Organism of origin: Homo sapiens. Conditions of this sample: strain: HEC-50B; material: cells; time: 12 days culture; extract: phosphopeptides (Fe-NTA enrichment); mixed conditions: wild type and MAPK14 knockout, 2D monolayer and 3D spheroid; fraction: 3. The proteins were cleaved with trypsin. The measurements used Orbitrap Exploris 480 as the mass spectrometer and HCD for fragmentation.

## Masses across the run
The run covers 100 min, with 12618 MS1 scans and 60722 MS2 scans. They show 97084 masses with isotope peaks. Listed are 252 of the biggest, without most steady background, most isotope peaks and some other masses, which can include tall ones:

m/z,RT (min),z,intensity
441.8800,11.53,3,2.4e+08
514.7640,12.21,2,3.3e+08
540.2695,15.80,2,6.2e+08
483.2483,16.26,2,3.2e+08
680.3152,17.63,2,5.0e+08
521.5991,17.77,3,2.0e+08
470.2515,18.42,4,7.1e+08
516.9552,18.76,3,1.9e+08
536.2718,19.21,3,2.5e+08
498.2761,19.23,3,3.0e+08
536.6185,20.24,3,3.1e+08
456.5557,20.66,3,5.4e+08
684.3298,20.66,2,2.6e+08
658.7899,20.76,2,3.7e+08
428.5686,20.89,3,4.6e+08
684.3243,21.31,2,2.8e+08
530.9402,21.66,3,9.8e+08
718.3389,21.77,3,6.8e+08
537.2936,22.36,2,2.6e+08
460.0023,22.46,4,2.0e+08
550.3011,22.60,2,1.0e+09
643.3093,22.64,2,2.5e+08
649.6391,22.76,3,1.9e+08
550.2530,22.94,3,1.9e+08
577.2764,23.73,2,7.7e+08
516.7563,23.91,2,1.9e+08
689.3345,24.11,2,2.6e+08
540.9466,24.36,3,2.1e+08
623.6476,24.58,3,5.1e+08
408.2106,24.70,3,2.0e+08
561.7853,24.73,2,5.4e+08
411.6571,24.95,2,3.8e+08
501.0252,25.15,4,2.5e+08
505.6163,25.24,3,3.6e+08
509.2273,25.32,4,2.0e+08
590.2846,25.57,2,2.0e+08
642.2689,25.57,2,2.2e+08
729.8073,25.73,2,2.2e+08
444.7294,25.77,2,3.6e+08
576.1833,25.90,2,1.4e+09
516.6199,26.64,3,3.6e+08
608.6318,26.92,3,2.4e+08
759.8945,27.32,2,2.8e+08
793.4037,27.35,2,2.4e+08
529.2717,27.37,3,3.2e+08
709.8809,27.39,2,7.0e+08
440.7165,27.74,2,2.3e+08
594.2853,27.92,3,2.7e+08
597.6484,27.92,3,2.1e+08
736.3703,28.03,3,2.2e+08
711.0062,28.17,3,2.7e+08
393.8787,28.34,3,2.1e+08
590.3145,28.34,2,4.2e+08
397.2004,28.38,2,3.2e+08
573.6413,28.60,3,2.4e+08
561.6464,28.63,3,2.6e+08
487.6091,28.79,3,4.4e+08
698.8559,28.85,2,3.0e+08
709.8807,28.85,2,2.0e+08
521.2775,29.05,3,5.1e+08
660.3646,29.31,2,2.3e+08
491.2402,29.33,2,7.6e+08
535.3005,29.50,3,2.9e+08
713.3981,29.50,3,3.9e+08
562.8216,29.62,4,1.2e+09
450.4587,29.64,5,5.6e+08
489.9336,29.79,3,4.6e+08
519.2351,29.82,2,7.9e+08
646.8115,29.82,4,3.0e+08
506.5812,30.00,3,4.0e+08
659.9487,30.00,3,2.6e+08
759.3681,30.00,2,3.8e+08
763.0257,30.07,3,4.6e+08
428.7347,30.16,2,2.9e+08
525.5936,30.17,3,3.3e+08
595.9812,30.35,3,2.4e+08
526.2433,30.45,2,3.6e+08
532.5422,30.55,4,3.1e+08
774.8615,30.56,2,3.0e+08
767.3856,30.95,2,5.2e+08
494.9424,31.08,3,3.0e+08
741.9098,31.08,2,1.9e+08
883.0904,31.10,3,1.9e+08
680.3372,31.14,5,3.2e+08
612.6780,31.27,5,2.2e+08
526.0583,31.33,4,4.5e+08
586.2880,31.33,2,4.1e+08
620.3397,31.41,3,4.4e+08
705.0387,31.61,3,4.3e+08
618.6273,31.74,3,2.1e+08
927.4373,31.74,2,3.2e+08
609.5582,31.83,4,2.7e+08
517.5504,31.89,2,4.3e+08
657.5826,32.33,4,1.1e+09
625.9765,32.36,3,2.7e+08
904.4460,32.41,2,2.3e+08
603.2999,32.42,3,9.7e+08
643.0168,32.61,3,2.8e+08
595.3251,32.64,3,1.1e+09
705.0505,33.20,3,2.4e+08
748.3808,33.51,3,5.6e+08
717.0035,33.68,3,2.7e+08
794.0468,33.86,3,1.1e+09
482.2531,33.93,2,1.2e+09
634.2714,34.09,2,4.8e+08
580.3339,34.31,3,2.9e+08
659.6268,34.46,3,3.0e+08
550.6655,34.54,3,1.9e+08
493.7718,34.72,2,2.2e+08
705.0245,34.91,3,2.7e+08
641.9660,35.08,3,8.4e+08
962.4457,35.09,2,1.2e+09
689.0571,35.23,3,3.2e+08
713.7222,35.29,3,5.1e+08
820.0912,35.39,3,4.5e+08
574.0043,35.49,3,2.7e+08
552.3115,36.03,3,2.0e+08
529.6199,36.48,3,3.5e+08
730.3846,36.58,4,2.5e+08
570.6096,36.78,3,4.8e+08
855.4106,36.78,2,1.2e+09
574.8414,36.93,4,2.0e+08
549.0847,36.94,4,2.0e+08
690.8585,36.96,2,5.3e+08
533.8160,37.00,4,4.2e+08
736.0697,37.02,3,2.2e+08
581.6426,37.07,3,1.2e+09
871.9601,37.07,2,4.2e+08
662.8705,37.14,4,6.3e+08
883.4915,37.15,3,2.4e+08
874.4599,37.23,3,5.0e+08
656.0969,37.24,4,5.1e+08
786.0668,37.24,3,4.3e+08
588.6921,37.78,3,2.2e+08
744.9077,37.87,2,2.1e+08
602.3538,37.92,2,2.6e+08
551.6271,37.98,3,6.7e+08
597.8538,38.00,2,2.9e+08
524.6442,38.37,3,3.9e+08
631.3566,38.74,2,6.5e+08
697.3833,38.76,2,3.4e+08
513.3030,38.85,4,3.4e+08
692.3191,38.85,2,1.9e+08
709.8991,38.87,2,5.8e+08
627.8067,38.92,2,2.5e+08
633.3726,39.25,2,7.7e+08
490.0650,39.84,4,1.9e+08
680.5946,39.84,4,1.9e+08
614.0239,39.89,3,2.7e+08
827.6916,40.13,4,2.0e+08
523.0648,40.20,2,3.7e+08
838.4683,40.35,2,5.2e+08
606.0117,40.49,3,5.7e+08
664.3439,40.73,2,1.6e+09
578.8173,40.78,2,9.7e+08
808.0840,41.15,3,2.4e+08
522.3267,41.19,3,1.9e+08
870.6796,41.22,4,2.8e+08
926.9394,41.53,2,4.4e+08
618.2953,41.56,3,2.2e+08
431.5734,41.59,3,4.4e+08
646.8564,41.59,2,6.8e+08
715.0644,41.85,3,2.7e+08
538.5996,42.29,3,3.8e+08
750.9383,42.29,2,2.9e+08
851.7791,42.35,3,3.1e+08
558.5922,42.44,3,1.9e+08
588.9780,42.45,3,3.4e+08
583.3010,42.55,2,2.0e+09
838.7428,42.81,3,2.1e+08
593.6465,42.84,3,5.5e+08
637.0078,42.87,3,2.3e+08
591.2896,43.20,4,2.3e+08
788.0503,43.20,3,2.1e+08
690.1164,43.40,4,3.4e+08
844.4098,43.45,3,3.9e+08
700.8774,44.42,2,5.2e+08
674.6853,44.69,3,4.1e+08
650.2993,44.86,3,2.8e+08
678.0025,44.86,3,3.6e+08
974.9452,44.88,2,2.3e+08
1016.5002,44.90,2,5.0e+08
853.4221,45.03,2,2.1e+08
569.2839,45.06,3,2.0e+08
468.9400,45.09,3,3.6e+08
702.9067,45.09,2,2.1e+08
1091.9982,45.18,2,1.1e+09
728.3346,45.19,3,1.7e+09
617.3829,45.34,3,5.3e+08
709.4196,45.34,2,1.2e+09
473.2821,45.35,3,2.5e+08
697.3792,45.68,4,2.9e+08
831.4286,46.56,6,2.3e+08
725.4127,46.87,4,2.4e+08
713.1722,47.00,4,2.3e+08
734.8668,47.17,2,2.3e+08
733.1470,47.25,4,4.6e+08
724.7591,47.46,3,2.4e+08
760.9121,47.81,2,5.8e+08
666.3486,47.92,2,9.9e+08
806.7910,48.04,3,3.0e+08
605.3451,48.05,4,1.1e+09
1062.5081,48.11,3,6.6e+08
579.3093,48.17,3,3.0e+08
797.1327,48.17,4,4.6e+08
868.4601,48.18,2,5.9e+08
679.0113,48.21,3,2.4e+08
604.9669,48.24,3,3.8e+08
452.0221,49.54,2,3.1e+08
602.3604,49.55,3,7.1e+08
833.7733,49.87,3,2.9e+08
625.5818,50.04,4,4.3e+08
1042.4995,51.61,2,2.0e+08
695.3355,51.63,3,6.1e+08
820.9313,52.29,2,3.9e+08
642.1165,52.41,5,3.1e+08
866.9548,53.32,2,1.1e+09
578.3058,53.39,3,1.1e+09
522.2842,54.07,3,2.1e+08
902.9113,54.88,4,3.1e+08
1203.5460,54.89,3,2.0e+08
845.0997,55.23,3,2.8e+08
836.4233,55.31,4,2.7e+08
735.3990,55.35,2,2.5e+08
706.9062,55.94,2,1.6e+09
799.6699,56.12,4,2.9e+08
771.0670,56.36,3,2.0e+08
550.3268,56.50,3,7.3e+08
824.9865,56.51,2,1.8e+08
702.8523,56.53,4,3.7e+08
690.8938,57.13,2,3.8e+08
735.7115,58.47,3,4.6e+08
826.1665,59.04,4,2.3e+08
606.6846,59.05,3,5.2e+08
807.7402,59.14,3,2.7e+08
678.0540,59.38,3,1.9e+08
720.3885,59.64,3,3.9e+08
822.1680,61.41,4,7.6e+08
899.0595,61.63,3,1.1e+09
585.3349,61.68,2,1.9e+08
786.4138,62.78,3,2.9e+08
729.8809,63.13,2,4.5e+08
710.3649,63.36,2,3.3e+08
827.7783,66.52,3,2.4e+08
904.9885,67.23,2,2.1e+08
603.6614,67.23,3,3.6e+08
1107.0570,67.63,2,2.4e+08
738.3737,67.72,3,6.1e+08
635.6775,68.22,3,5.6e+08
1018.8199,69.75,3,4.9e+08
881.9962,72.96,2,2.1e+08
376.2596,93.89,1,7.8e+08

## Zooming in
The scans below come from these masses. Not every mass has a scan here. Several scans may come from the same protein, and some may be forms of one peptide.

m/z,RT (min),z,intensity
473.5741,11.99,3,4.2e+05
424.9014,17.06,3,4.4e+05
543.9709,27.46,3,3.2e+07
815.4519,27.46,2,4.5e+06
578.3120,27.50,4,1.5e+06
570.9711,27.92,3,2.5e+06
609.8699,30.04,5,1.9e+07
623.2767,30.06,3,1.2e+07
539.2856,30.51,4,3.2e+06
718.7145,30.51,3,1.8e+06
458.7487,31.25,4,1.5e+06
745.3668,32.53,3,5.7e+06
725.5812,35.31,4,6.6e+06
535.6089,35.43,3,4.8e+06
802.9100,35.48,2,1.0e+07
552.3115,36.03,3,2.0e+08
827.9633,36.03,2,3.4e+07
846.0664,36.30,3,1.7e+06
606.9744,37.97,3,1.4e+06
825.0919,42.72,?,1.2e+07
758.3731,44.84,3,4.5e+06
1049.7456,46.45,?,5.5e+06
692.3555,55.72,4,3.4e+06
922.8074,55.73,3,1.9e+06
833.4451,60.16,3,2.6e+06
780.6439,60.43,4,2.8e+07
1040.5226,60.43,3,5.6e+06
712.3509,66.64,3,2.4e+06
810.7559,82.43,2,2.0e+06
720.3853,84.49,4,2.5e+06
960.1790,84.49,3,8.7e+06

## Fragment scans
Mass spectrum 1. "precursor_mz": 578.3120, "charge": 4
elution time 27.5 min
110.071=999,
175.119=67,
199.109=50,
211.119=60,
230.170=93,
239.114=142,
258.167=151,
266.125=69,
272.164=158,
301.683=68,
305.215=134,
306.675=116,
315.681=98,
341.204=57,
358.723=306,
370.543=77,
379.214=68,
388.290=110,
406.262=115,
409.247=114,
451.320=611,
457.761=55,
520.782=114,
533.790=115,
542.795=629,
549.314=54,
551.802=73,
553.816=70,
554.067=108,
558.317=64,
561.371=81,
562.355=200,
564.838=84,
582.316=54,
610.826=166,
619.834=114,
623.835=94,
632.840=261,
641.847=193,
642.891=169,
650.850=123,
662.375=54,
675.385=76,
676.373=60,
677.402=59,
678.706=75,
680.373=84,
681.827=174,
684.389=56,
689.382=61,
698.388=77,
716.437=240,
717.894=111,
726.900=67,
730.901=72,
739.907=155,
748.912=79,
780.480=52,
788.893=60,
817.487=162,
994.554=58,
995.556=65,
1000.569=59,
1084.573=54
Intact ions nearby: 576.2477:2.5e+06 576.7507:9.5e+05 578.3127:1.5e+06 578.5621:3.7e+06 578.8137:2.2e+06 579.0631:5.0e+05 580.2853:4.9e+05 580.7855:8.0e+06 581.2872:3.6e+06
Fragment ions: 451.320 y_1 +K(+304.21), 716.437 y_3 +HQ, 358.723 y_3^2, 817.487 y_4 +T, 409.247 y_4^2, 564.838 y_7^2 +PTI, 457.761 b_6^2, 561.371 y_2-H2O, 1084.573 b_8-H3PO4, 542.795 b_8-H3PO4^2, 641.847 b_10-H3PO4^2, 681.827 b_10-H2O^2, 698.388 b_11-H3PO4^2, 748.912 b_12-H3PO4^2, 788.893 b_12-H2O^2, 553.816 p-H3PO4^4, 199.109 internal-PT, 211.119 internal-TH-CO, 239.114 internal-TH, 266.125 internal-HQ, 110.071 imm. H, 305.215 tag ion, 554.067 p-H3PO4^4 iso1
First choice: (+304.21)-RTHSAGTS(+79.97)PTITHQK(+304.21) (0.95)
Protein: Insulin receptor substrate 1 (IRS1, P35568)

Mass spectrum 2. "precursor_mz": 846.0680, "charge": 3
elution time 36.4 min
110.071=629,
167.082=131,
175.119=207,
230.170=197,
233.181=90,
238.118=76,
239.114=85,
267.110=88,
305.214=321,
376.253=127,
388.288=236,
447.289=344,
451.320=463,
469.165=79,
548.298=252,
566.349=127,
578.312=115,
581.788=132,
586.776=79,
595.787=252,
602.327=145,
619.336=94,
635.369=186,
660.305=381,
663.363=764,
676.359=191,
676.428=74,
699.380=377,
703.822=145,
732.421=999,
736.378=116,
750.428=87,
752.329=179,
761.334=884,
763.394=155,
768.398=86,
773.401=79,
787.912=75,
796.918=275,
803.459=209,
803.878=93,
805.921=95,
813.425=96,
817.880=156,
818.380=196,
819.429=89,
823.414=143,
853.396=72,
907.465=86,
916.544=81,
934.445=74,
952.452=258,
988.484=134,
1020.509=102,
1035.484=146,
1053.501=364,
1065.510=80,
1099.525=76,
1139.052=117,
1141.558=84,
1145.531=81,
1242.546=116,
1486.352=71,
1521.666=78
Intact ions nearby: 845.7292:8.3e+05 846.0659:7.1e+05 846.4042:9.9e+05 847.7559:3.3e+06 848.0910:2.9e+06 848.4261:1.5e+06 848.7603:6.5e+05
Fragment ions: 451.320 y_1 +K(+304.21), 566.349 y_2 +D, 578.312 b_3 +(+304.21)-GSE, 736.378 b_5 +TG, 823.414 b_6 +S, 952.452 b_7 +E, 1053.501 b_8 +T, 595.787 b_9^2 +H, 660.305 b_10^2 +E, 703.822 b_11^2 +S, 1521.666 b_12 +D, 761.334 b_12^2, 817.880 b_13^2 +L, 853.396 b_14^2 +A, 635.369 y_3-H3PO4, 732.421 y_4-H3PO4, 803.459 y_5-H3PO4, 916.544 y_6-H3PO4, 934.445 b_7-H2O, 1035.484 b_8-H2O, 586.776 b_9-H2O^2, 752.329 b_12-H2O^2, 239.114 internal-TH, 267.110 internal-HE, 469.165 internal-HESD, 110.071 imm. H, 305.214 tag ion, 818.380 b_13^2 iso1
First choice: (+304.21)-GSETGSETHESDLAPS(+79.97)DK(+304.21) picked at isotope +1 (0.99)
Protein: Protein PRRC2A (PRRC2A, P48634)

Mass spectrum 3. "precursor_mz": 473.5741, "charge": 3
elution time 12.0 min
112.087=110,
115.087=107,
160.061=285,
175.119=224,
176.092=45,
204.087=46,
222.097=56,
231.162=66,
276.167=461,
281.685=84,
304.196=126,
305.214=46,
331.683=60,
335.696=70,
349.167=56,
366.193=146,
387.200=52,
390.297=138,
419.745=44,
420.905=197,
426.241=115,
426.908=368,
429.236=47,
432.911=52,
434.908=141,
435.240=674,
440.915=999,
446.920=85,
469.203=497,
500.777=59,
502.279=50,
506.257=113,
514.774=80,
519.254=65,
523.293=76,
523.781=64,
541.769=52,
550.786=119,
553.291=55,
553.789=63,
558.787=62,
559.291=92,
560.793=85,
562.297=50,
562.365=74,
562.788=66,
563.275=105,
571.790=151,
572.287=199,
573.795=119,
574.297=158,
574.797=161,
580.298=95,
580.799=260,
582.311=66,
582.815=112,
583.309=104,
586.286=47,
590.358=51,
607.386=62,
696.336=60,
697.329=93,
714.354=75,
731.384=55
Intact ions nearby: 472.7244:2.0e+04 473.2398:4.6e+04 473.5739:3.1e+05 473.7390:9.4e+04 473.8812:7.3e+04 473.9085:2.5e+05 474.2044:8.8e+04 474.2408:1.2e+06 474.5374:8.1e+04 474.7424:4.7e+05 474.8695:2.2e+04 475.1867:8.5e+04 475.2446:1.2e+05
Fragment ions: 175.119 y_1 +R, 276.167 y_2 +T, 506.257 y_4 +TE, 331.683 y_5^2 +R, 231.162 b_1^2 +(+304.21)-R, 590.358 b_2 +E, 387.200 y_3-H2O, 731.384 y_6-H3PO4, 366.193 y_6-H3PO4^2, 523.293 b_6-H3PO4^2, 563.275 b_6-H2O^2, 562.365 a_2, 440.915 p-H3PO4^3, 112.087 imm. R-NH3, 305.214 tag ion
First choice: (+304.21)-RES(+79.97)RTETR (0.95)
Protein: Protein PRRC2A (PRRC2A, P48634)

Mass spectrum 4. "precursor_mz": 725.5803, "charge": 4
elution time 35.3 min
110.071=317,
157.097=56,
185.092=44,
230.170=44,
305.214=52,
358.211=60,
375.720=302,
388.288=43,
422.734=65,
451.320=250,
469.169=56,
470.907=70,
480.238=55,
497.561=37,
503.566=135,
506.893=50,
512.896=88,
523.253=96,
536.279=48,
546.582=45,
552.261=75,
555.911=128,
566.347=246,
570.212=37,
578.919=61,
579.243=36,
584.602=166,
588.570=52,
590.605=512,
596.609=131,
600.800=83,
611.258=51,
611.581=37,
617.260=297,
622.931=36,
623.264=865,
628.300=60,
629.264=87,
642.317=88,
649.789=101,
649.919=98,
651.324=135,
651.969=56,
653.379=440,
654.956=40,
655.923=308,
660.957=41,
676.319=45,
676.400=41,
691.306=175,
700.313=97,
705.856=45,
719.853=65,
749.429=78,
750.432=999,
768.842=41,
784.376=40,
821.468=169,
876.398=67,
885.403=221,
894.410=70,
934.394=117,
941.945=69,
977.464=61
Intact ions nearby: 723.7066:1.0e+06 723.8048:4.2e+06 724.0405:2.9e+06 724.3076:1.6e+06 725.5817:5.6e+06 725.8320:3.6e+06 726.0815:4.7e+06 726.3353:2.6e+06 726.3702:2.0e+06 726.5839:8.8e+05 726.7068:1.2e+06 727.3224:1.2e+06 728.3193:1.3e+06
Fragment ions: 451.320 y_1 +K(+304.21), 566.347 y_2 +D, 653.379 y_3 +S, 750.432 y_4 +P, 375.720 y_4^2, 821.468 y_5 +A, 588.570 b_12^3, 655.923 b_14^3 +SD, 358.211 b_4-H3PO4^2, 422.734 b_5-H3PO4^2, 649.789 b_9-H3PO4^2, 700.313 b_10-H3PO4^2, 768.842 b_11-H3PO4^2, 934.394 b_14-H3PO4^2, 157.097 internal-PS-CO, 185.092 internal-PS, 469.169 internal-HESD, 110.071 imm. H, 305.214 tag ion
First choice: (+304.21)-QRGS(+79.97)ETGS(+79.97)ETHESDLAPSDK(+304.21) (0.60); or (+304.21)-QRGS(+79.97)ET(+79.97)GSETHESDLAPSDK(+304.21) (0.30); or (+304.21)-QRGS(+79.97)ETGSET(+79.97)HESDLAPSDK(+304.21) (0.05)
Protein: Protein PRRC2A (PRRC2A, P48634)

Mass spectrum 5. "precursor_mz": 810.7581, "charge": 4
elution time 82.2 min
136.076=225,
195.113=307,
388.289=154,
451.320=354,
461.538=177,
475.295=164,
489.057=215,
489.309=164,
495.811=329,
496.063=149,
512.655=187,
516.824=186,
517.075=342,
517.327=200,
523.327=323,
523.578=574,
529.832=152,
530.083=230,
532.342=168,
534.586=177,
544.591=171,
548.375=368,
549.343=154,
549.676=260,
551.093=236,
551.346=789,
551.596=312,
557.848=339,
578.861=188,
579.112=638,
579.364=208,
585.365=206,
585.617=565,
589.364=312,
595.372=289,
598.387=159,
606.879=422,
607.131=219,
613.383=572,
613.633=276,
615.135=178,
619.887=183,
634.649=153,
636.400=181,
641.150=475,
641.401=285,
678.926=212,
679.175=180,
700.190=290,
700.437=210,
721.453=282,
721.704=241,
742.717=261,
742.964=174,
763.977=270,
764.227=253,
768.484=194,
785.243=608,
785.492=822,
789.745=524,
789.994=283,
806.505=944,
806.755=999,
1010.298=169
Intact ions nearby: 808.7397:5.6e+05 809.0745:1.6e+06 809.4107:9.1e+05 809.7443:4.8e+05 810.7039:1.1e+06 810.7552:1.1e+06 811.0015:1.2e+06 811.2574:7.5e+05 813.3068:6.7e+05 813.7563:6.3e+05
Fragment ions: none
First choice: unidentified

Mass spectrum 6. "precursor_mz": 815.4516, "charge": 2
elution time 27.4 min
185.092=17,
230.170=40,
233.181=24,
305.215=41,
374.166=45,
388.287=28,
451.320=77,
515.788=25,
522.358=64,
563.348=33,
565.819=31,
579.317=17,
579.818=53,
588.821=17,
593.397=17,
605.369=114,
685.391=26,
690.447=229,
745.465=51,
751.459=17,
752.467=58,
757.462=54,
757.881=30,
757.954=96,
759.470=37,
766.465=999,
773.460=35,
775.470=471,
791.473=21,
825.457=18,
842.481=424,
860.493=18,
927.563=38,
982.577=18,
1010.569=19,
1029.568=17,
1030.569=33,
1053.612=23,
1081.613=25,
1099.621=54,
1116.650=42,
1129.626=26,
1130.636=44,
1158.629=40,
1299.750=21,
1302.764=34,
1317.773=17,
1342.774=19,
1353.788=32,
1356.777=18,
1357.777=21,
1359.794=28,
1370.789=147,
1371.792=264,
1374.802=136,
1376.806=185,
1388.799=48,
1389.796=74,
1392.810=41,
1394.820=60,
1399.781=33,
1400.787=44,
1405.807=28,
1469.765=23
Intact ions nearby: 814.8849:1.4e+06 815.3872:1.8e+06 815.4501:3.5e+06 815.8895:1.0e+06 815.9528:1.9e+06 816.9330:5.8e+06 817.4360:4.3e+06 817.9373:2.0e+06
Fragment ions: 451.320 y_1 +K(+304.21), 522.358 y_2 +A, 593.397 y_3 +A, 690.447 y_4 +P, 605.369 b_3 +(+304.21)-GSR, 773.460 b_5 +PA, 759.470 y_5-H3PO4, 927.563 y_7-H3PO4, 685.391 b_4-NH3, 842.481 b_6-H3PO4, 1010.569 b_8-H3PO4, 1081.613 b_9-H3PO4, 745.465 a_5, 766.465 p-H3PO4^2, 305.215 tag ion
First choice: (+304.21)-GSRPAS(+79.97)PAAK(+304.21) (0.99)
Protein: KAT8 regulatory NSL complex subunit 3 (KANSL3, Q9P2N6)

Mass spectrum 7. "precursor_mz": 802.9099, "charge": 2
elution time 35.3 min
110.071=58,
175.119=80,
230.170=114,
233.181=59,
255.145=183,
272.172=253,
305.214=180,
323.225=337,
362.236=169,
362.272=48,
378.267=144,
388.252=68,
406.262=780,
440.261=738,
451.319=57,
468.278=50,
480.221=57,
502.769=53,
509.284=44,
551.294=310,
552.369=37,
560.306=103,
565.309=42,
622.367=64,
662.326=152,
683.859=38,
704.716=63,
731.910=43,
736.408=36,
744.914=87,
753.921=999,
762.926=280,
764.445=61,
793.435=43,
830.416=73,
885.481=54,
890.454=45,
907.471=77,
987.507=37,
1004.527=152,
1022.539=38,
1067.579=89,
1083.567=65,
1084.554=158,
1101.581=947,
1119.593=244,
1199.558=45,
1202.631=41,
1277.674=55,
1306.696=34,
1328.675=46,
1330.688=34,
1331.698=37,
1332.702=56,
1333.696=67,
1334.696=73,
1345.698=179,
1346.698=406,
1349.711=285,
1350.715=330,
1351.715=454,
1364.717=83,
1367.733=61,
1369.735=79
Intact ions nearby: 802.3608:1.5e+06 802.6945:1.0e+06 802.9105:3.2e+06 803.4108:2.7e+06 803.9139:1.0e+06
Fragment ions: 175.119 y_1 +R, 272.172 y_2 +P, 440.261 y_4 +PA, 1199.558 y_11, 406.262 b_1 +(+304.21)-T, 885.481 b_6, 255.145 y_2-NH3, 509.284 y_5-H3PO4, 622.367 y_6-H3PO4, 736.408 y_7-H3PO4, 793.435 y_8-H3PO4, 907.471 y_9-H3PO4, 1004.527 y_10-H3PO4, 502.769 y_10-H3PO4^2, 1101.581 y_11-H3PO4, 551.294 y_11-H3PO4^2, 1067.579 b_8-H3PO4, 378.267 a_1, 753.921 p-H3PO4^2, 480.221 internal-PPNGN, 305.214 tag ion
First choice: (+304.21)-TPPNGNLS(+79.97)PAPR (0.99)
Protein: Protein PRRC2A (PRRC2A, P48634)

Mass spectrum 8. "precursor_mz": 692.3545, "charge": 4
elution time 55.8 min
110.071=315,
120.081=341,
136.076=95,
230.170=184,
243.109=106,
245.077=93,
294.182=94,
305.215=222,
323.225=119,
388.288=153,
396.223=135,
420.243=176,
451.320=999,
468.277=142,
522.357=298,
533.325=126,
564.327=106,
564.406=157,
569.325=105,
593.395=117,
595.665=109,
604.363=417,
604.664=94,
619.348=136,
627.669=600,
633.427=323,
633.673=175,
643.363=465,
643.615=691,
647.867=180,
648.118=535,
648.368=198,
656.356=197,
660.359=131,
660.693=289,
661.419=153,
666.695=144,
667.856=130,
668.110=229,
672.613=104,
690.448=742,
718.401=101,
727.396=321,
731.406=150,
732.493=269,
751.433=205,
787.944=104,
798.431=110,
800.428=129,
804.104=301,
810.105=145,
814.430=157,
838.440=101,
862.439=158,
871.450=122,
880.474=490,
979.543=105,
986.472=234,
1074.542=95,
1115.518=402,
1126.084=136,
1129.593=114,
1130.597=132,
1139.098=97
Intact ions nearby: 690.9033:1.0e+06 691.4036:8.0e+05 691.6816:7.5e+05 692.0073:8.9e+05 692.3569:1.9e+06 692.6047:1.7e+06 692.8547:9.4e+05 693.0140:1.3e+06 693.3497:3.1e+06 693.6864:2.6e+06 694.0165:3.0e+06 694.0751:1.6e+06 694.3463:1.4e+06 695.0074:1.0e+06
Against scan 6, the neutral mass is about 1136.50 Da heavier. Shared peaks include scan 6's y_1, y_2, y_3 and y_4.
Fragment ions: 451.320 y_1 +K(+304.21), 522.357 y_2 +A, 593.395 y_3 +A, 690.448 y_4 +P, 420.243 b_1 +(+304.21)-D, 533.325 b_2 +L, 604.363 b_3 +A, 751.433 b_4 +F, 880.474 b_5 +E, 979.543 b_6 +V, 667.856 p-H3PO4^4, 120.081 imm. F, 305.215 tag ion, 668.110 p-H3PO4^4 iso1
First choice: (+304.21)-DLAFEVPERGS(+79.97)RPAS(+79.97)PAAK(+304.21) (0.99)
Protein: KAT8 regulatory NSL complex subunit 3 (KANSL3, Q9P2N6)

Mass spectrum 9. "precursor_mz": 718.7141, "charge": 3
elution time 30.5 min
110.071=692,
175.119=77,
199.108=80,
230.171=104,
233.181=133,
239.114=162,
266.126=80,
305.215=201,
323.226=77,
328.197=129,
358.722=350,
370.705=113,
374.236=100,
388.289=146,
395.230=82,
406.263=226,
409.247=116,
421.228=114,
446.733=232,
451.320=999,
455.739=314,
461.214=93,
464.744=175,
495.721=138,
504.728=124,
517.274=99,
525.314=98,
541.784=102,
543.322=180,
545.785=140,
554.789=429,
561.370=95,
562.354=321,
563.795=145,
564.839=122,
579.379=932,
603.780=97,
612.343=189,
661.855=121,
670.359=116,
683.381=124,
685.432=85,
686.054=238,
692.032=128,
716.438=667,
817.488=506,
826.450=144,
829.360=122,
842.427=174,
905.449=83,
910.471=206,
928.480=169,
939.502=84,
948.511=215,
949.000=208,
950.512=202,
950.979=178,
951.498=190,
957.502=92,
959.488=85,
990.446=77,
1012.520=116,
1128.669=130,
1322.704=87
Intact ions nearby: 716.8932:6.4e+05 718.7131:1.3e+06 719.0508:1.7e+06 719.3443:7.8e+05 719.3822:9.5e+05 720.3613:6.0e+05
Against scan 1, this peptide measures about 156.10 Da lighter. The peaks in common include scan 1's y_1, y_3, y_3^2, y_4, y_4^2 and y_7^2.
Fragment ions: 451.320 y_1 +K(+304.21), 579.379 y_2 +Q, 716.438 y_3 +H, 358.722 y_3^2, 817.488 y_4 +T, 409.247 y_4^2, 1128.669 y_7 +PTI, 564.839 y_7^2, 406.263 b_1 +(+304.21)-T, 543.322 b_2 +H, 561.370 y_2-H2O, 562.354 y_2-NH3, 525.314 b_2-H2O, 612.343 b_3-H3PO4, 683.381 b_4-H3PO4, 370.705 b_5-H3PO4^2, 421.228 b_6-H3PO4^2, 461.214 b_6-H2O^2, 928.480 b_7-H3PO4, 464.744 b_7-H3PO4^2, 504.728 b_7-H2O^2, 563.795 b_9-H3PO4^2, 603.780 b_9-H2O^2, 686.054 p-H3PO4^3, 199.108 internal-PT, 239.114 internal-TH, 266.126 internal-HQ, 110.071 imm. H, 305.215 tag ion
First choice: (+304.21)-THS(+79.97)AGTSPTITHQK(+304.21) (0.95)
Protein: Insulin receptor substrate 1 (IRS1, P35568)

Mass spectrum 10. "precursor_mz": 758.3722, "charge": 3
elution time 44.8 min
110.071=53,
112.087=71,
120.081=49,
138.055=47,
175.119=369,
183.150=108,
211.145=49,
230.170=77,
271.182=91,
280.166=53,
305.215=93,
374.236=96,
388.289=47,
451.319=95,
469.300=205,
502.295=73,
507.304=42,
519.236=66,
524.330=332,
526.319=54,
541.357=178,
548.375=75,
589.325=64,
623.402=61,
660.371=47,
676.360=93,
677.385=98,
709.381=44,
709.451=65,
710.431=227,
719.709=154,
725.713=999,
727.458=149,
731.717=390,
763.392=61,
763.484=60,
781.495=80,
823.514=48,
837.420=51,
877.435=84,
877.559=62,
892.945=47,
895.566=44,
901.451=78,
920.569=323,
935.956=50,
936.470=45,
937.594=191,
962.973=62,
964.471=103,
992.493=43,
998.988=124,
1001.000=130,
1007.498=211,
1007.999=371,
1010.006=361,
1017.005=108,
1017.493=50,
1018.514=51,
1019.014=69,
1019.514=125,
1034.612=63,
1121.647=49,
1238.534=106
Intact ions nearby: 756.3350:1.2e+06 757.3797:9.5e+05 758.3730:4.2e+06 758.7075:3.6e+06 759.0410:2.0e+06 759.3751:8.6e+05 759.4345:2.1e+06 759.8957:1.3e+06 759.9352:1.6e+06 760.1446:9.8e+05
Fragment ions: 175.119 y_1 +R, 541.357 y_4 +PLR, 271.182 y_4^2, 727.458 y_6 +SV, 937.594 y_8 +PI, 469.300 y_8^2, 526.319 y_9^2 +N, 837.420 y_15^2, 901.451 y_16^2 +Q, 524.330 y_4-NH3, 623.402 y_5-NH3, 709.451 y_6-H2O, 710.431 y_6-NH3, 823.514 y_7-NH3, 920.569 y_8-NH3, 1034.612 y_9-NH3, 1121.647 y_10-NH3, 892.945 y_16-NH3^2, 502.295 b_2-H3PO4, 589.325 b_3-H3PO4, 676.360 b_4-H3PO4, 763.392 b_5-H3PO4, 877.435 b_6-H3PO4, 1238.534 b_9-H3PO4, 725.713 p-H3PO4^3, 183.150 internal-PI-CO, 211.145 internal-PI, 112.087 imm. R-NH3, 305.215 tag ion
First choice: (+304.21)-S(+79.97)QSSSNC(+57.02)SNPISVPLRR (0.95)
Protein: Insulin receptor substrate 1 (IRS1, P35568)

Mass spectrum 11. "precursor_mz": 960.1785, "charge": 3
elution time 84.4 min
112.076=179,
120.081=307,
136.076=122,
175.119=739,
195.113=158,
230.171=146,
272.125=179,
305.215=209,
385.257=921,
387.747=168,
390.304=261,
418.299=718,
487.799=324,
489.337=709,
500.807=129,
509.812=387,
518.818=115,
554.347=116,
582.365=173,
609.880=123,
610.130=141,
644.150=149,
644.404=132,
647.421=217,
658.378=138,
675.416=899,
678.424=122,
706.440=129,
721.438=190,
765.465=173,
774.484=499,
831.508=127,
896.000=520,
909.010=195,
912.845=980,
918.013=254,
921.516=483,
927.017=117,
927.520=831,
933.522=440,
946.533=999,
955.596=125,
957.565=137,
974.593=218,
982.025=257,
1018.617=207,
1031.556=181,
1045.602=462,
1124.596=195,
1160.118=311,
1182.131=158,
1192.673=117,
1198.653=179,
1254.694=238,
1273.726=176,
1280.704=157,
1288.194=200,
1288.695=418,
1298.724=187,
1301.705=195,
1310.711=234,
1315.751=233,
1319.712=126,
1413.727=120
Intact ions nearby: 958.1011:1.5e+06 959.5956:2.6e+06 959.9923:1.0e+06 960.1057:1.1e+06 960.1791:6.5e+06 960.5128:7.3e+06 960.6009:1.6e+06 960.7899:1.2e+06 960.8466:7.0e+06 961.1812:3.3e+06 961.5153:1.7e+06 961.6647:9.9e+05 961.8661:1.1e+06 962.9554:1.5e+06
Fragment ions: 175.119 y_1 +R, 385.257 y_3 +PL, 1413.727 y_12, 418.299 b_1 +(+304.21)-L, 489.337 b_2 +A, 675.416 b_3 +W, 774.484 b_4 +V, 831.508 b_5 +G, 946.533 b_6 +D, 1045.602 b_7 +V, 1192.673 b_8 +F, 765.465 y_7-H3PO4, 1018.617 y_9-H3PO4, 509.812 y_9-H3PO4^2, 1315.751 y_12-H3PO4, 658.378 y_12-H3PO4^2, 918.013 y_17-H3PO4^2, 1182.131 y_22-H3PO4^2, 1198.653 b_20-H3PO4^2, 390.304 a_1, 647.421 a_3, 927.520 p-H3PO4^3, 272.125 internal-VGD, 120.081 imm. F, 305.215 tag ion
First choice: (+304.21)-LAWVGDVFTATPAEPRPLTS(+79.97)PLR (0.95)
Protein: Protein PRRC2A (PRRC2A, P48634)

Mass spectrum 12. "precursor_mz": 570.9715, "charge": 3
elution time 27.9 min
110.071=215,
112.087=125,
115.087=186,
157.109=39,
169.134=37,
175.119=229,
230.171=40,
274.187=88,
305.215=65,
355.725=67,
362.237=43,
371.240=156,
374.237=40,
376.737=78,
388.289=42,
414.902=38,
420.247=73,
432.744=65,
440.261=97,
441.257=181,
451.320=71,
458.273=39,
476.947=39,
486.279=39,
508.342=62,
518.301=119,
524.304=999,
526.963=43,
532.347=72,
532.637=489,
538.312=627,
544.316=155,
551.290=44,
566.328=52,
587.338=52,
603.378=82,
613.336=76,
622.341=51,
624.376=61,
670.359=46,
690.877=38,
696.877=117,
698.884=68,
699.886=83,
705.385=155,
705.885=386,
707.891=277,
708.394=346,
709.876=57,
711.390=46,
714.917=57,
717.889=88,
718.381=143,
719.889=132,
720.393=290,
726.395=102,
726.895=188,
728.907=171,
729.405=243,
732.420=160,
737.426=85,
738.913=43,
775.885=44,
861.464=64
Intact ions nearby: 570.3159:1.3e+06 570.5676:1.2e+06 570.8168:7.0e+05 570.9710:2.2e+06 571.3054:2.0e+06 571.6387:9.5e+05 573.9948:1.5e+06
Fragment ions: 175.119 y_1 +R, 274.187 y_2 +V, 371.240 y_3 +P, 362.237 b_1 +(+304.21)-G, 532.347 b_3 +LG, 603.378 b_4 +A, 732.420 b_5 +E, 861.464 b_6 +E, 587.338 b_8^2 +RR, 157.109 y_1-H2O, 440.261 y_4-H3PO4, 376.737 y_6-H3PO4^2, 441.257 y_7-H3PO4^2, 538.312 p-H3PO4^3, 112.087 imm. R-NH3, 305.215 tag ion
First choice: (+304.21)-GLGAEERRS(+79.97)PVR (0.99)
Protein: T-box transcription factor TBX3 (TBX3, O15119)

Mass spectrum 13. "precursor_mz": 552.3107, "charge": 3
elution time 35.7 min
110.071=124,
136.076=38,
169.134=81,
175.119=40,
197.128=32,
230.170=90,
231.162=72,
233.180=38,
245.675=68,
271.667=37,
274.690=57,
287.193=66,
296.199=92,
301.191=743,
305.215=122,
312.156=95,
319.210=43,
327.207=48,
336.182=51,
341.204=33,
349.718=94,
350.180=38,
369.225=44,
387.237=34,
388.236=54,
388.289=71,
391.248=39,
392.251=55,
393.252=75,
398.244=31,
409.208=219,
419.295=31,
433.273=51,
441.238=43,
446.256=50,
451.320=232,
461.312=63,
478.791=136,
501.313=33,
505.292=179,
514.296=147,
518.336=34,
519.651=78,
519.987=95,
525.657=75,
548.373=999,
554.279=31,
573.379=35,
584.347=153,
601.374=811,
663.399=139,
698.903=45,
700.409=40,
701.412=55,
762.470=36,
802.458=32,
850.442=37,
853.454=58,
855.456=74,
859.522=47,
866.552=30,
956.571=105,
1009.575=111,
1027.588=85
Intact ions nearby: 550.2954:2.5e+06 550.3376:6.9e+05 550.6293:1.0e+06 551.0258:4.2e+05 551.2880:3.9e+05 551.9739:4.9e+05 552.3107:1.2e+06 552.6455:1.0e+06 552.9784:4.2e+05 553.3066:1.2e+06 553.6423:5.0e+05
Fragment ions: 451.320 y_1 +K(+304.21), 548.373 y_2 +P, 274.690 y_2^2, 663.399 y_3 +D, 762.470 y_4 +V, 859.522 y_5 +P, 956.571 y_6 +P, 478.791 y_6^2, 461.312 b_1 +(+304.21)-R, 231.162 b_1^2, 518.336 b_2 +G, 350.180 b_3^2 +T(+79.97), 554.279 b_7^2, 501.313 b_2-NH3, 601.374 b_3-H3PO4, 301.191 b_3-H3PO4^2, 349.718 b_4-H3PO4^2, 398.244 b_5-H3PO4^2, 1009.575 b_7-H3PO4, 505.292 b_7-H3PO4^2, 519.651 p-H3PO4^3, 169.134 internal-PV-CO, 197.128 internal-PV, 312.156 internal-PVD, 409.208 internal-PPVD, 305.215 tag ion, 519.987 p-H3PO4^3 iso1
First choice: (+304.21)-RGT(+79.97)PPVDPK(+304.21) (0.99)
Protein: Protein PRRC2A (PRRC2A, P48634)

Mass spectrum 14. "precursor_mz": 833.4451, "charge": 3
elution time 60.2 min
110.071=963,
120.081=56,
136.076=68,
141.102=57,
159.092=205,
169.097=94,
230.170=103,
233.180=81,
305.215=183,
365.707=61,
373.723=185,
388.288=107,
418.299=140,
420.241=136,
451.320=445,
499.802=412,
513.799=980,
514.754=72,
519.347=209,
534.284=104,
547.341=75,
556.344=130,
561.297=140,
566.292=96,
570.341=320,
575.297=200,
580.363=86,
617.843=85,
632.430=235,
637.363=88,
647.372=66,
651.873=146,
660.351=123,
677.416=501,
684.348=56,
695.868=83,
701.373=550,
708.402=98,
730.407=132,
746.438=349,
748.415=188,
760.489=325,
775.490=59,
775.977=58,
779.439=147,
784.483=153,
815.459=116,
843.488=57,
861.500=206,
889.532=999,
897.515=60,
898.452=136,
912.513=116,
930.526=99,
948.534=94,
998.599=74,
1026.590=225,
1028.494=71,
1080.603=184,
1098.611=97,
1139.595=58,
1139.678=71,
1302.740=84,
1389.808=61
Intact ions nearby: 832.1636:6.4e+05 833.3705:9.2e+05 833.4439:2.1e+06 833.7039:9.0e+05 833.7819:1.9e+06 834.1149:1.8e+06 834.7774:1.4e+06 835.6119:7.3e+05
Fragment ions: 451.320 y_1 +K(+304.21), 580.363 y_2 +E, 677.416 y_3 +P, 1028.494 y_6 +PSS(+79.97), 514.754 y_6^2, 418.299 b_1 +(+304.21)-L, 519.347 b_2 +T, 632.430 b_3 +I, 760.489 b_4 +Q, 889.532 b_5 +E, 1026.590 b_6 +H, 513.799 b_6^2, 1139.678 b_7 +L, 570.341 b_7^2, 1302.740 b_8 +Y, 651.873 b_8^2, 746.438 y_4-H3PO4, 373.723 y_4-H3PO4^2, 930.526 y_6-H3PO4, 1098.611 y_8-H3PO4, 998.599 a_6, 141.102 internal-PA-CO, 169.097 internal-PA, 110.071 imm. H, 136.076 imm. Y, 305.215 tag ion
First choice: (+304.21)-LTIQEHLYPAPSS(+79.97)PEK(+304.21) (0.98)
Protein: Protein FAM171A1 (FAM171A1, Q5VUB5)

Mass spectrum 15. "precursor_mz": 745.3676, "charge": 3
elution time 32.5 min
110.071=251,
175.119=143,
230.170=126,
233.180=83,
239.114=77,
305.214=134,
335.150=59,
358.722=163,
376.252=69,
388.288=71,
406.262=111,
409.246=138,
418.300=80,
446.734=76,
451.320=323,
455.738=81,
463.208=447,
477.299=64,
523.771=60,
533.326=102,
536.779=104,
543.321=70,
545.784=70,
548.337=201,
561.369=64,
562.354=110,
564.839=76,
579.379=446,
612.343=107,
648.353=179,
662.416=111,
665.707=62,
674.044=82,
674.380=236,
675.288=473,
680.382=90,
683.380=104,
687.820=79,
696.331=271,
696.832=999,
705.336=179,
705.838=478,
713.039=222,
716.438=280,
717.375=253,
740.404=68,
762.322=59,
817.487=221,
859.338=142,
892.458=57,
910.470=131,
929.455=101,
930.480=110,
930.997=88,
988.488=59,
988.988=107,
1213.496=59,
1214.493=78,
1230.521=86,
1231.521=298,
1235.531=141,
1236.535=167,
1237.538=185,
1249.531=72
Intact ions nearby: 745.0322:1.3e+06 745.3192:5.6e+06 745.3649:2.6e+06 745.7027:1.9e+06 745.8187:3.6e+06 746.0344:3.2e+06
Compared with scan 9, the neutral mass is about 79.96 Da heavier. Shared peaks include that scan's b_2, y_1, y_2, y_3, y_3^2, y_4, y_4^2 and y_7^2.
Fragment ions: 451.320 y_1 +K(+304.21), 579.379 y_2 +Q, 716.438 y_3 +H, 358.722 y_3^2, 817.487 y_4 +T, 409.246 y_4^2, 564.839 y_7^2 +PTI, 406.262 b_1 +(+304.21)-T, 543.321 b_2 +H, 561.369 y_2-H2O, 562.354 y_2-NH3, 612.343 b_3-H3PO4, 683.380 b_4-H3PO4, 740.404 b_5-H3PO4, 110.071 imm. H, 305.214 tag ion
First choice: (+304.21)-THS(+79.97)AGTS(+79.97)PTITHQK(+304.21) (0.70); or (+304.21)-THS(+79.97)AGT(+79.97)SPTITHQK(+304.21) (0.20); or (+304.21)-THSAGT(+79.97)S(+79.97)PTITHQK(+304.21) (0.05)
Protein: Insulin receptor substrate 1 (IRS1, P35568)

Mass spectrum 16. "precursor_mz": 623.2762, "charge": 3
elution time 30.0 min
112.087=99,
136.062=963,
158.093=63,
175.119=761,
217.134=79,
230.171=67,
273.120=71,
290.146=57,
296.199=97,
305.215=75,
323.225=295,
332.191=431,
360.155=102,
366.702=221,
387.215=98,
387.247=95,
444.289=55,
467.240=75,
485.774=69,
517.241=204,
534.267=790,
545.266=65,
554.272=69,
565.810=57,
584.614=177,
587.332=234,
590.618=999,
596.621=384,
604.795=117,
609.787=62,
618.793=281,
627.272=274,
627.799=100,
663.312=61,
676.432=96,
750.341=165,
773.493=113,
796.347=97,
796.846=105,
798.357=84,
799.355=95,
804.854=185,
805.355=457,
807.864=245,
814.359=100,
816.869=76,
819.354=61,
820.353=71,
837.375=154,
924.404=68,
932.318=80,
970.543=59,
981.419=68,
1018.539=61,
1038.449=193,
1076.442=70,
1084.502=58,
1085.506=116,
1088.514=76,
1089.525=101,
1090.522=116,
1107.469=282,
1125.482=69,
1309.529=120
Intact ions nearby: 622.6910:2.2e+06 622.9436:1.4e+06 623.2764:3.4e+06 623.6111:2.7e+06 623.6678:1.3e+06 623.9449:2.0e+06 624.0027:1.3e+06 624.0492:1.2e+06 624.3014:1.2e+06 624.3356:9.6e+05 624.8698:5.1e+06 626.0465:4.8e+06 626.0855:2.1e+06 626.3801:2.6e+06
Fragment ions: 175.119 y_1 +R, 290.146 y_2 +D, 534.267 y_4 +PF, 663.312 y_5 +E, 750.341 y_6 +S, 837.375 y_7 +S, 924.404 y_8 +S, 981.419 y_9 +G, 1038.449 y_10 +G, 332.191 b_3^2 +(+304.21)-RSD, 158.093 y_1-NH3, 273.120 y_2-NH3, 517.241 y_4-NH3, 820.353 y_7-NH3, 1107.469 y_11-H3PO4, 1309.529 y_13-H3PO4, 366.702 b_4-H3PO4^2, 467.240 b_7-H3PO4^2, 554.272 b_9-H3PO4^2, 618.793 b_10-H3PO4^2, 590.618 p-H3PO4^3, 360.155 internal-PFD, 112.087 imm. R-NH3, 305.215 tag ion
First choice: (+304.21)-RSDS(+79.97)GGSSSEPFDR (0.99)
Protein: Protein PRRC2A (PRRC2A, P48634)

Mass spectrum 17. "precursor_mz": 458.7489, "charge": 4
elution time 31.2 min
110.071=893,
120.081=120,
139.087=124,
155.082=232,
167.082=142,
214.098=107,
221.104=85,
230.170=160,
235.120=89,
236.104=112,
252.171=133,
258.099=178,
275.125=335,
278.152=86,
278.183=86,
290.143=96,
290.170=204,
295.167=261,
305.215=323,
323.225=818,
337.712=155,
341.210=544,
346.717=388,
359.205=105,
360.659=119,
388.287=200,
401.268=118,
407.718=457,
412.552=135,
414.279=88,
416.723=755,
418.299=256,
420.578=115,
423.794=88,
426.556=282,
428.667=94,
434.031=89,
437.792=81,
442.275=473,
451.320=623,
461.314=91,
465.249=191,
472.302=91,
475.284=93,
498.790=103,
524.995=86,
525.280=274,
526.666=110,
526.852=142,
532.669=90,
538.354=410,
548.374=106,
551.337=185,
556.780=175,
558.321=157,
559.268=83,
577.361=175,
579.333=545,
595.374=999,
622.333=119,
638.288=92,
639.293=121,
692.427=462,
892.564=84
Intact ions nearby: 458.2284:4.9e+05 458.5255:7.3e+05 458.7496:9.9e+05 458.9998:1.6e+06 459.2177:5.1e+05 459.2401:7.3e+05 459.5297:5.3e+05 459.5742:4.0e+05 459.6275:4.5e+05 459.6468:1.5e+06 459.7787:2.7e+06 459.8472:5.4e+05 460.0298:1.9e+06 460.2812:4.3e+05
Fragment ions: 451.320 y_1 +K(+304.21), 538.354 y_2 +S, 595.374 y_3 +G, 692.427 y_4 +P, 346.717 y_4^2, 442.275 b_1 +(+304.21)-H, 579.333 b_2 +H, 290.170 b_2^2, 577.361 y_3-H2O, 337.712 y_4-H2O^2, 416.723 b_5-H3PO4^2, 465.249 b_6-H3PO4^2, 414.279 a_1, 551.337 a_2, 155.082 internal-PG, 235.120 internal-HP, 110.071 imm. H, 305.215 tag ion
First choice: (+304.21)-HHPSS(+79.97)PLPGSK(+304.21) (0.80); or (+304.21)-HHPS(+79.97)SPLPGSK(+304.21) (0.15)
Protein: KAT8 regulatory NSL complex subunit 3 (KANSL3, Q9P2N6)

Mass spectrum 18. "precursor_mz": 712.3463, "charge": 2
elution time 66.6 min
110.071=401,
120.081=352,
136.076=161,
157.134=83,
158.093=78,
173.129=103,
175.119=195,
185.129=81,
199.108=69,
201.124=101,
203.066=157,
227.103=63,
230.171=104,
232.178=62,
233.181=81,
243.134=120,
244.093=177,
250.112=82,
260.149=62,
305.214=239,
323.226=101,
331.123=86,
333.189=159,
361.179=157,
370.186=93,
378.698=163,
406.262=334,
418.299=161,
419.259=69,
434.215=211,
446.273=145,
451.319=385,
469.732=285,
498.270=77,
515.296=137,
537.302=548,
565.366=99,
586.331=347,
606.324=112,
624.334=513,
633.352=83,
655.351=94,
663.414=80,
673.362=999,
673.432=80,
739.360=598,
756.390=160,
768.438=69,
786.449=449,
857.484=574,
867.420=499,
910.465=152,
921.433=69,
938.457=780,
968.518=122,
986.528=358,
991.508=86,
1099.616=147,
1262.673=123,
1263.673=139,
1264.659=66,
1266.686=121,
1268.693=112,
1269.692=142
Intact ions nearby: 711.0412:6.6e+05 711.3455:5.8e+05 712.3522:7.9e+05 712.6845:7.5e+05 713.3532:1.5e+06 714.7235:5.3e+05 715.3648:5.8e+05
Fragment ions: none
First choice: unassigned

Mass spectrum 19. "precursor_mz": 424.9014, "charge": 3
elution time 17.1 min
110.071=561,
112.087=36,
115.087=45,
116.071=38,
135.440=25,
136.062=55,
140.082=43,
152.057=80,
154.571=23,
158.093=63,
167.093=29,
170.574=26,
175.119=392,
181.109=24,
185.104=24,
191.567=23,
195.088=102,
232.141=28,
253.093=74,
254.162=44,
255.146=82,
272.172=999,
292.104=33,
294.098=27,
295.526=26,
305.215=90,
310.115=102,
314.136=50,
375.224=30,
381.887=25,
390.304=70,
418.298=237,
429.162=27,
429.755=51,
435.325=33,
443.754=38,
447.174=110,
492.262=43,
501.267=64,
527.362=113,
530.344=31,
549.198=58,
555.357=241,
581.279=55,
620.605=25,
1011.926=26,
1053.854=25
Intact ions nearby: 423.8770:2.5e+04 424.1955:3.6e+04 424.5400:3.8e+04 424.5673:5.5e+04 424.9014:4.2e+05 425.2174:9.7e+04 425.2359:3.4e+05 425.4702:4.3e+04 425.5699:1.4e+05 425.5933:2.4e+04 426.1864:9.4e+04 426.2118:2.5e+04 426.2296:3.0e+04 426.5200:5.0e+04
Fragment ions: 175.119 y_1 +R, 272.172 y_2 +P, 581.279 y_5 +GHD, 418.298 b_1 +(+304.21)-L, 555.357 b_2 +H, 375.224 b_4^2 +HG, 443.754 b_5^2 +H, 501.267 b_6^2 +D, 158.093 y_1-NH3, 254.162 y_2-H2O, 255.146 y_2-NH3, 492.262 b_6-H2O^2, 390.304 a_1, 527.362 a_2, 167.093 internal-HG-CO, 195.088 internal-HG, 253.093 internal-HD, 310.115 internal-GHD, 447.174 internal-HGHD, 110.071 imm. H, 112.087 imm. R-NH3, 305.215 tag ion
First choice: (+304.21)-LHHGHDPR (0.99)
Protein: Protein PRRC2A (PRRC2A, P48634)

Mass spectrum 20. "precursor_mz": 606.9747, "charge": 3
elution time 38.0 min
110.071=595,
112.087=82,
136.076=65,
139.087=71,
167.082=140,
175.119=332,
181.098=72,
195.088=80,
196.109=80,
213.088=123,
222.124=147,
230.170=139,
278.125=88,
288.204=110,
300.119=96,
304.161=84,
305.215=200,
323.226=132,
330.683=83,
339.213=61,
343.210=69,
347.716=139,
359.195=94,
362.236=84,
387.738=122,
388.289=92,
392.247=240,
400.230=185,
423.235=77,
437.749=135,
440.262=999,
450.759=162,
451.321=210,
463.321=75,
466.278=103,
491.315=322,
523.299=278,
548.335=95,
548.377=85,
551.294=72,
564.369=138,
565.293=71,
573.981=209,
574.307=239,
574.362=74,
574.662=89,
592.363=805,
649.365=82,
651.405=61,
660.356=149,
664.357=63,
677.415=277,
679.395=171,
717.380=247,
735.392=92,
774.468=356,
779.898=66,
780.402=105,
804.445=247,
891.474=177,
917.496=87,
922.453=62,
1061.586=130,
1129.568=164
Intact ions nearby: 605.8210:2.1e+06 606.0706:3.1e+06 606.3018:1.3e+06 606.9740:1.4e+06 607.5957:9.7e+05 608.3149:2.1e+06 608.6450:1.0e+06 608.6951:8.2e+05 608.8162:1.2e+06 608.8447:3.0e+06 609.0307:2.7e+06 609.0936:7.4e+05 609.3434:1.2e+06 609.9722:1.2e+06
Fragment ions: 175.119 y_1 +R, 343.210 y_3 +PA, 440.262 y_4 +P, 392.247 b_1 +(+304.21)-S, 491.315 b_2 +V, 592.363 b_3 +T, 804.445 b_5 +PD, 891.474 b_6 +S, 1061.586 b_8 +LG, 423.235 y_4-NH3, 523.299 y_5-H3PO4, 660.356 y_6-H3PO4, 330.683 y_6-H3PO4^2, 717.380 y_7-H3PO4, 359.195 y_7-H3PO4^2, 917.496 y_9-H3PO4, 1129.568 y_11-H3PO4, 565.293 y_11-H3PO4^2, 463.321 a_2, 564.369 a_3, 195.088 internal-GH, 213.088 internal-PD, 300.119 internal-PDS, 110.071 imm. H, 112.087 imm. R-NH3, 305.215 tag ion
First choice: (+304.21)-SVTPDSLGHT(+79.97)PPAR (0.99)
Protein: Insulin receptor substrate 1 (IRS1, P35568)

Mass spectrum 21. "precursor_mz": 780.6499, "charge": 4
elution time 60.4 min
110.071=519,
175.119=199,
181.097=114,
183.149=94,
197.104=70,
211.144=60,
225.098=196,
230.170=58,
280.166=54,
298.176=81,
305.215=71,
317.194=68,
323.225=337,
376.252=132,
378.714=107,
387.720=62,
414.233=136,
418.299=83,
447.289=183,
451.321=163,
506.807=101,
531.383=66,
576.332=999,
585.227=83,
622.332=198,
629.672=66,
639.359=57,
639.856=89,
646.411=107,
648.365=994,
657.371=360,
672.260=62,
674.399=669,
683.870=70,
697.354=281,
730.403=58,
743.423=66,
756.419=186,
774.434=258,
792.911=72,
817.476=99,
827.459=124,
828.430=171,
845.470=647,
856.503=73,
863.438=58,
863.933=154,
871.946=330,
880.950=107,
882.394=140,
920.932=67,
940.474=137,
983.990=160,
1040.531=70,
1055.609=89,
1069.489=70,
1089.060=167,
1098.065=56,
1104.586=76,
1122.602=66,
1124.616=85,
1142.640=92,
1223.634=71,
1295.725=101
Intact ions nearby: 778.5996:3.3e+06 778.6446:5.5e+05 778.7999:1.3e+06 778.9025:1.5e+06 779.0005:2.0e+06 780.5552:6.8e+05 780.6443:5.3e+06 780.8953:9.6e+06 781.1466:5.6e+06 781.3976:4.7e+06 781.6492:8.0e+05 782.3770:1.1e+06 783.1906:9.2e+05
Fragment ions: 175.119 y_1 +R, 317.194 y_3 +AA, 674.399 y_6 +PFL, 697.354 y_12^2, 920.932 y_17^2, 376.252 b_1 +(+304.21)-A, 447.289 b_2 +A, 576.332 b_3 +E, 774.434 b_5 +PT, 845.470 b_6 +A, 1055.609 b_8 +PL, 1142.640 b_9 +S, 683.870 b_11^2 +HS, 863.933 b_15^2, 657.371 y_6-NH3, 743.423 y_7-H3PO4, 856.503 y_8-H3PO4, 506.807 y_9-H3PO4^2, 1295.725 y_12-H3PO4, 648.365 y_12-H3PO4^2, 792.911 y_15-H3PO4^2, 828.430 y_16-H3PO4^2, 871.946 y_17-H3PO4^2, 940.474 y_18-H3PO4^2, 983.990 y_19-H3PO4^2, 1040.531 y_20-H3PO4^2, 1089.060 y_21-H3PO4^2, 1223.634 y_24-H3PO4^2, 756.419 b_5-H2O, 827.459 b_6-H2O, 817.476 a_6, 183.149 internal-PL-CO, 197.104 internal-SH-CO, 211.144 internal-PL, 225.098 internal-SH, 280.166 internal-PLS-H2O, 298.176 internal-PLS, 110.071 imm. H, 305.215 tag ion
First choice: (+304.21)-AAEPTAPLSHSASSDPADRLS(+79.97)PFLAAR (0.90)
Protein: TBC1 domain family member 24 (TBC1D24, Q9ULP9)

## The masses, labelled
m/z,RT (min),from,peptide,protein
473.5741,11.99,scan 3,(+304.21)-RES(+79.97)RTETR,PRRC2A
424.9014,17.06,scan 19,(+304.21)-LHHGHDPR,PRRC2A
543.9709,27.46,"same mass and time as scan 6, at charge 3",(+304.21)-GSRPAS(+79.97)PAAK(+304.21),KANSL3
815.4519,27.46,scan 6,(+304.21)-GSRPAS(+79.97)PAAK(+304.21),KANSL3
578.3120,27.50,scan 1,(+304.21)-RTHSAGTS(+79.97)PTITHQK(+304.21),IRS1
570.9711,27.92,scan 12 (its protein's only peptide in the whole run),(+304.21)-GLGAEERRS(+79.97)PVR,TBX3 (rests on one peptide)
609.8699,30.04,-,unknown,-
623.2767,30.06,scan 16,(+304.21)-RSDS(+79.97)GGSSSEPFDR,PRRC2A
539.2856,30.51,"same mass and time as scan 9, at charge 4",(+304.21)-THS(+79.97)AGTSPTITHQK(+304.21),IRS1
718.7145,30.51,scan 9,(+304.21)-THS(+79.97)AGTSPTITHQK(+304.21),IRS1
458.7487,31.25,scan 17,(+304.21)-HHPSS(+79.97)PLPGSK(+304.21) (site uncertain),KANSL3
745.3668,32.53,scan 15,(+304.21)-THS(+79.97)AGTS(+79.97)PTITHQK(+304.21) (site uncertain),IRS1
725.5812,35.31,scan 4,(+304.21)-QRGS(+79.97)ETGS(+79.97)ETHESDLAPSDK(+304.21) (site uncertain),PRRC2A
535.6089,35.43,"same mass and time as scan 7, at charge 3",(+304.21)-TPPNGNLS(+79.97)PAPR,PRRC2A
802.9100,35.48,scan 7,(+304.21)-TPPNGNLS(+79.97)PAPR,PRRC2A
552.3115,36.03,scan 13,(+304.21)-RGT(+79.97)PPVDPK(+304.21),PRRC2A
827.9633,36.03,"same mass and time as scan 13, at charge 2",(+304.21)-RGT(+79.97)PPVDPK(+304.21),PRRC2A
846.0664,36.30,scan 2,(+304.21)-GSETGSETHESDLAPS(+79.97)DK(+304.21) picked at isotope +1,PRRC2A
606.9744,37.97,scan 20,(+304.21)-SVTPDSLGHT(+79.97)PPAR,IRS1
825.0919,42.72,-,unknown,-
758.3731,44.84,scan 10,(+304.21)-S(+79.97)QSSSNC(+57.02)SNPISVPLRR,IRS1
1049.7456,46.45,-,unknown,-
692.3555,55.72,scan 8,(+304.21)-DLAFEVPERGS(+79.97)RPAS(+79.97)PAAK(+304.21),KANSL3
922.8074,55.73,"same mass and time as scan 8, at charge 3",(+304.21)-DLAFEVPERGS(+79.97)RPAS(+79.97)PAAK(+304.21),KANSL3
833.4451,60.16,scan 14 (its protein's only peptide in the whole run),(+304.21)-LTIQEHLYPAPSS(+79.97)PEK(+304.21),FAM171A1 (rests on one peptide)
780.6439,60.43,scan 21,(+304.21)-AAEPTAPLSHSASSDPADRLS(+79.97)PFLAAR,TBC1D24
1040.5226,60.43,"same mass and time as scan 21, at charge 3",(+304.21)-AAEPTAPLSHSASSDPADRLS(+79.97)PFLAAR,TBC1D24
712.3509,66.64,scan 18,unknown,-
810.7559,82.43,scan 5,unknown,-
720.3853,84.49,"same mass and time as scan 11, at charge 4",(+304.21)-LAWVGDVFTATPAEPRPLTS(+79.97)PLR,PRRC2A
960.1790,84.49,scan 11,(+304.21)-LAWVGDVFTATPAEPRPLTS(+79.97)PLR,PRRC2A

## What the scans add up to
- Scans 1, 9, 10, 15 and 20: 4 peptides of Insulin receptor substrate 1 (IRS1, P35568). These scans cover residues 270-286, 444-457 and 524-538 of its 1242 residues.
- Scans 2, 3, 4, 7, 11, 13, 16 and 19: 8 peptides of Protein PRRC2A (PRRC2A, P48634). These scans cover residues 225-232, 758-771, 780-811, 918-925, 997-1008 and 1103-1122 of its 2157 residues.
- Scans 6, 8 and 17: 3 peptides of KAT8 regulatory NSL complex subunit 3 (KANSL3, Q9P2N6). These scans cover residues 501-519 and 629-639 of its 904 residues.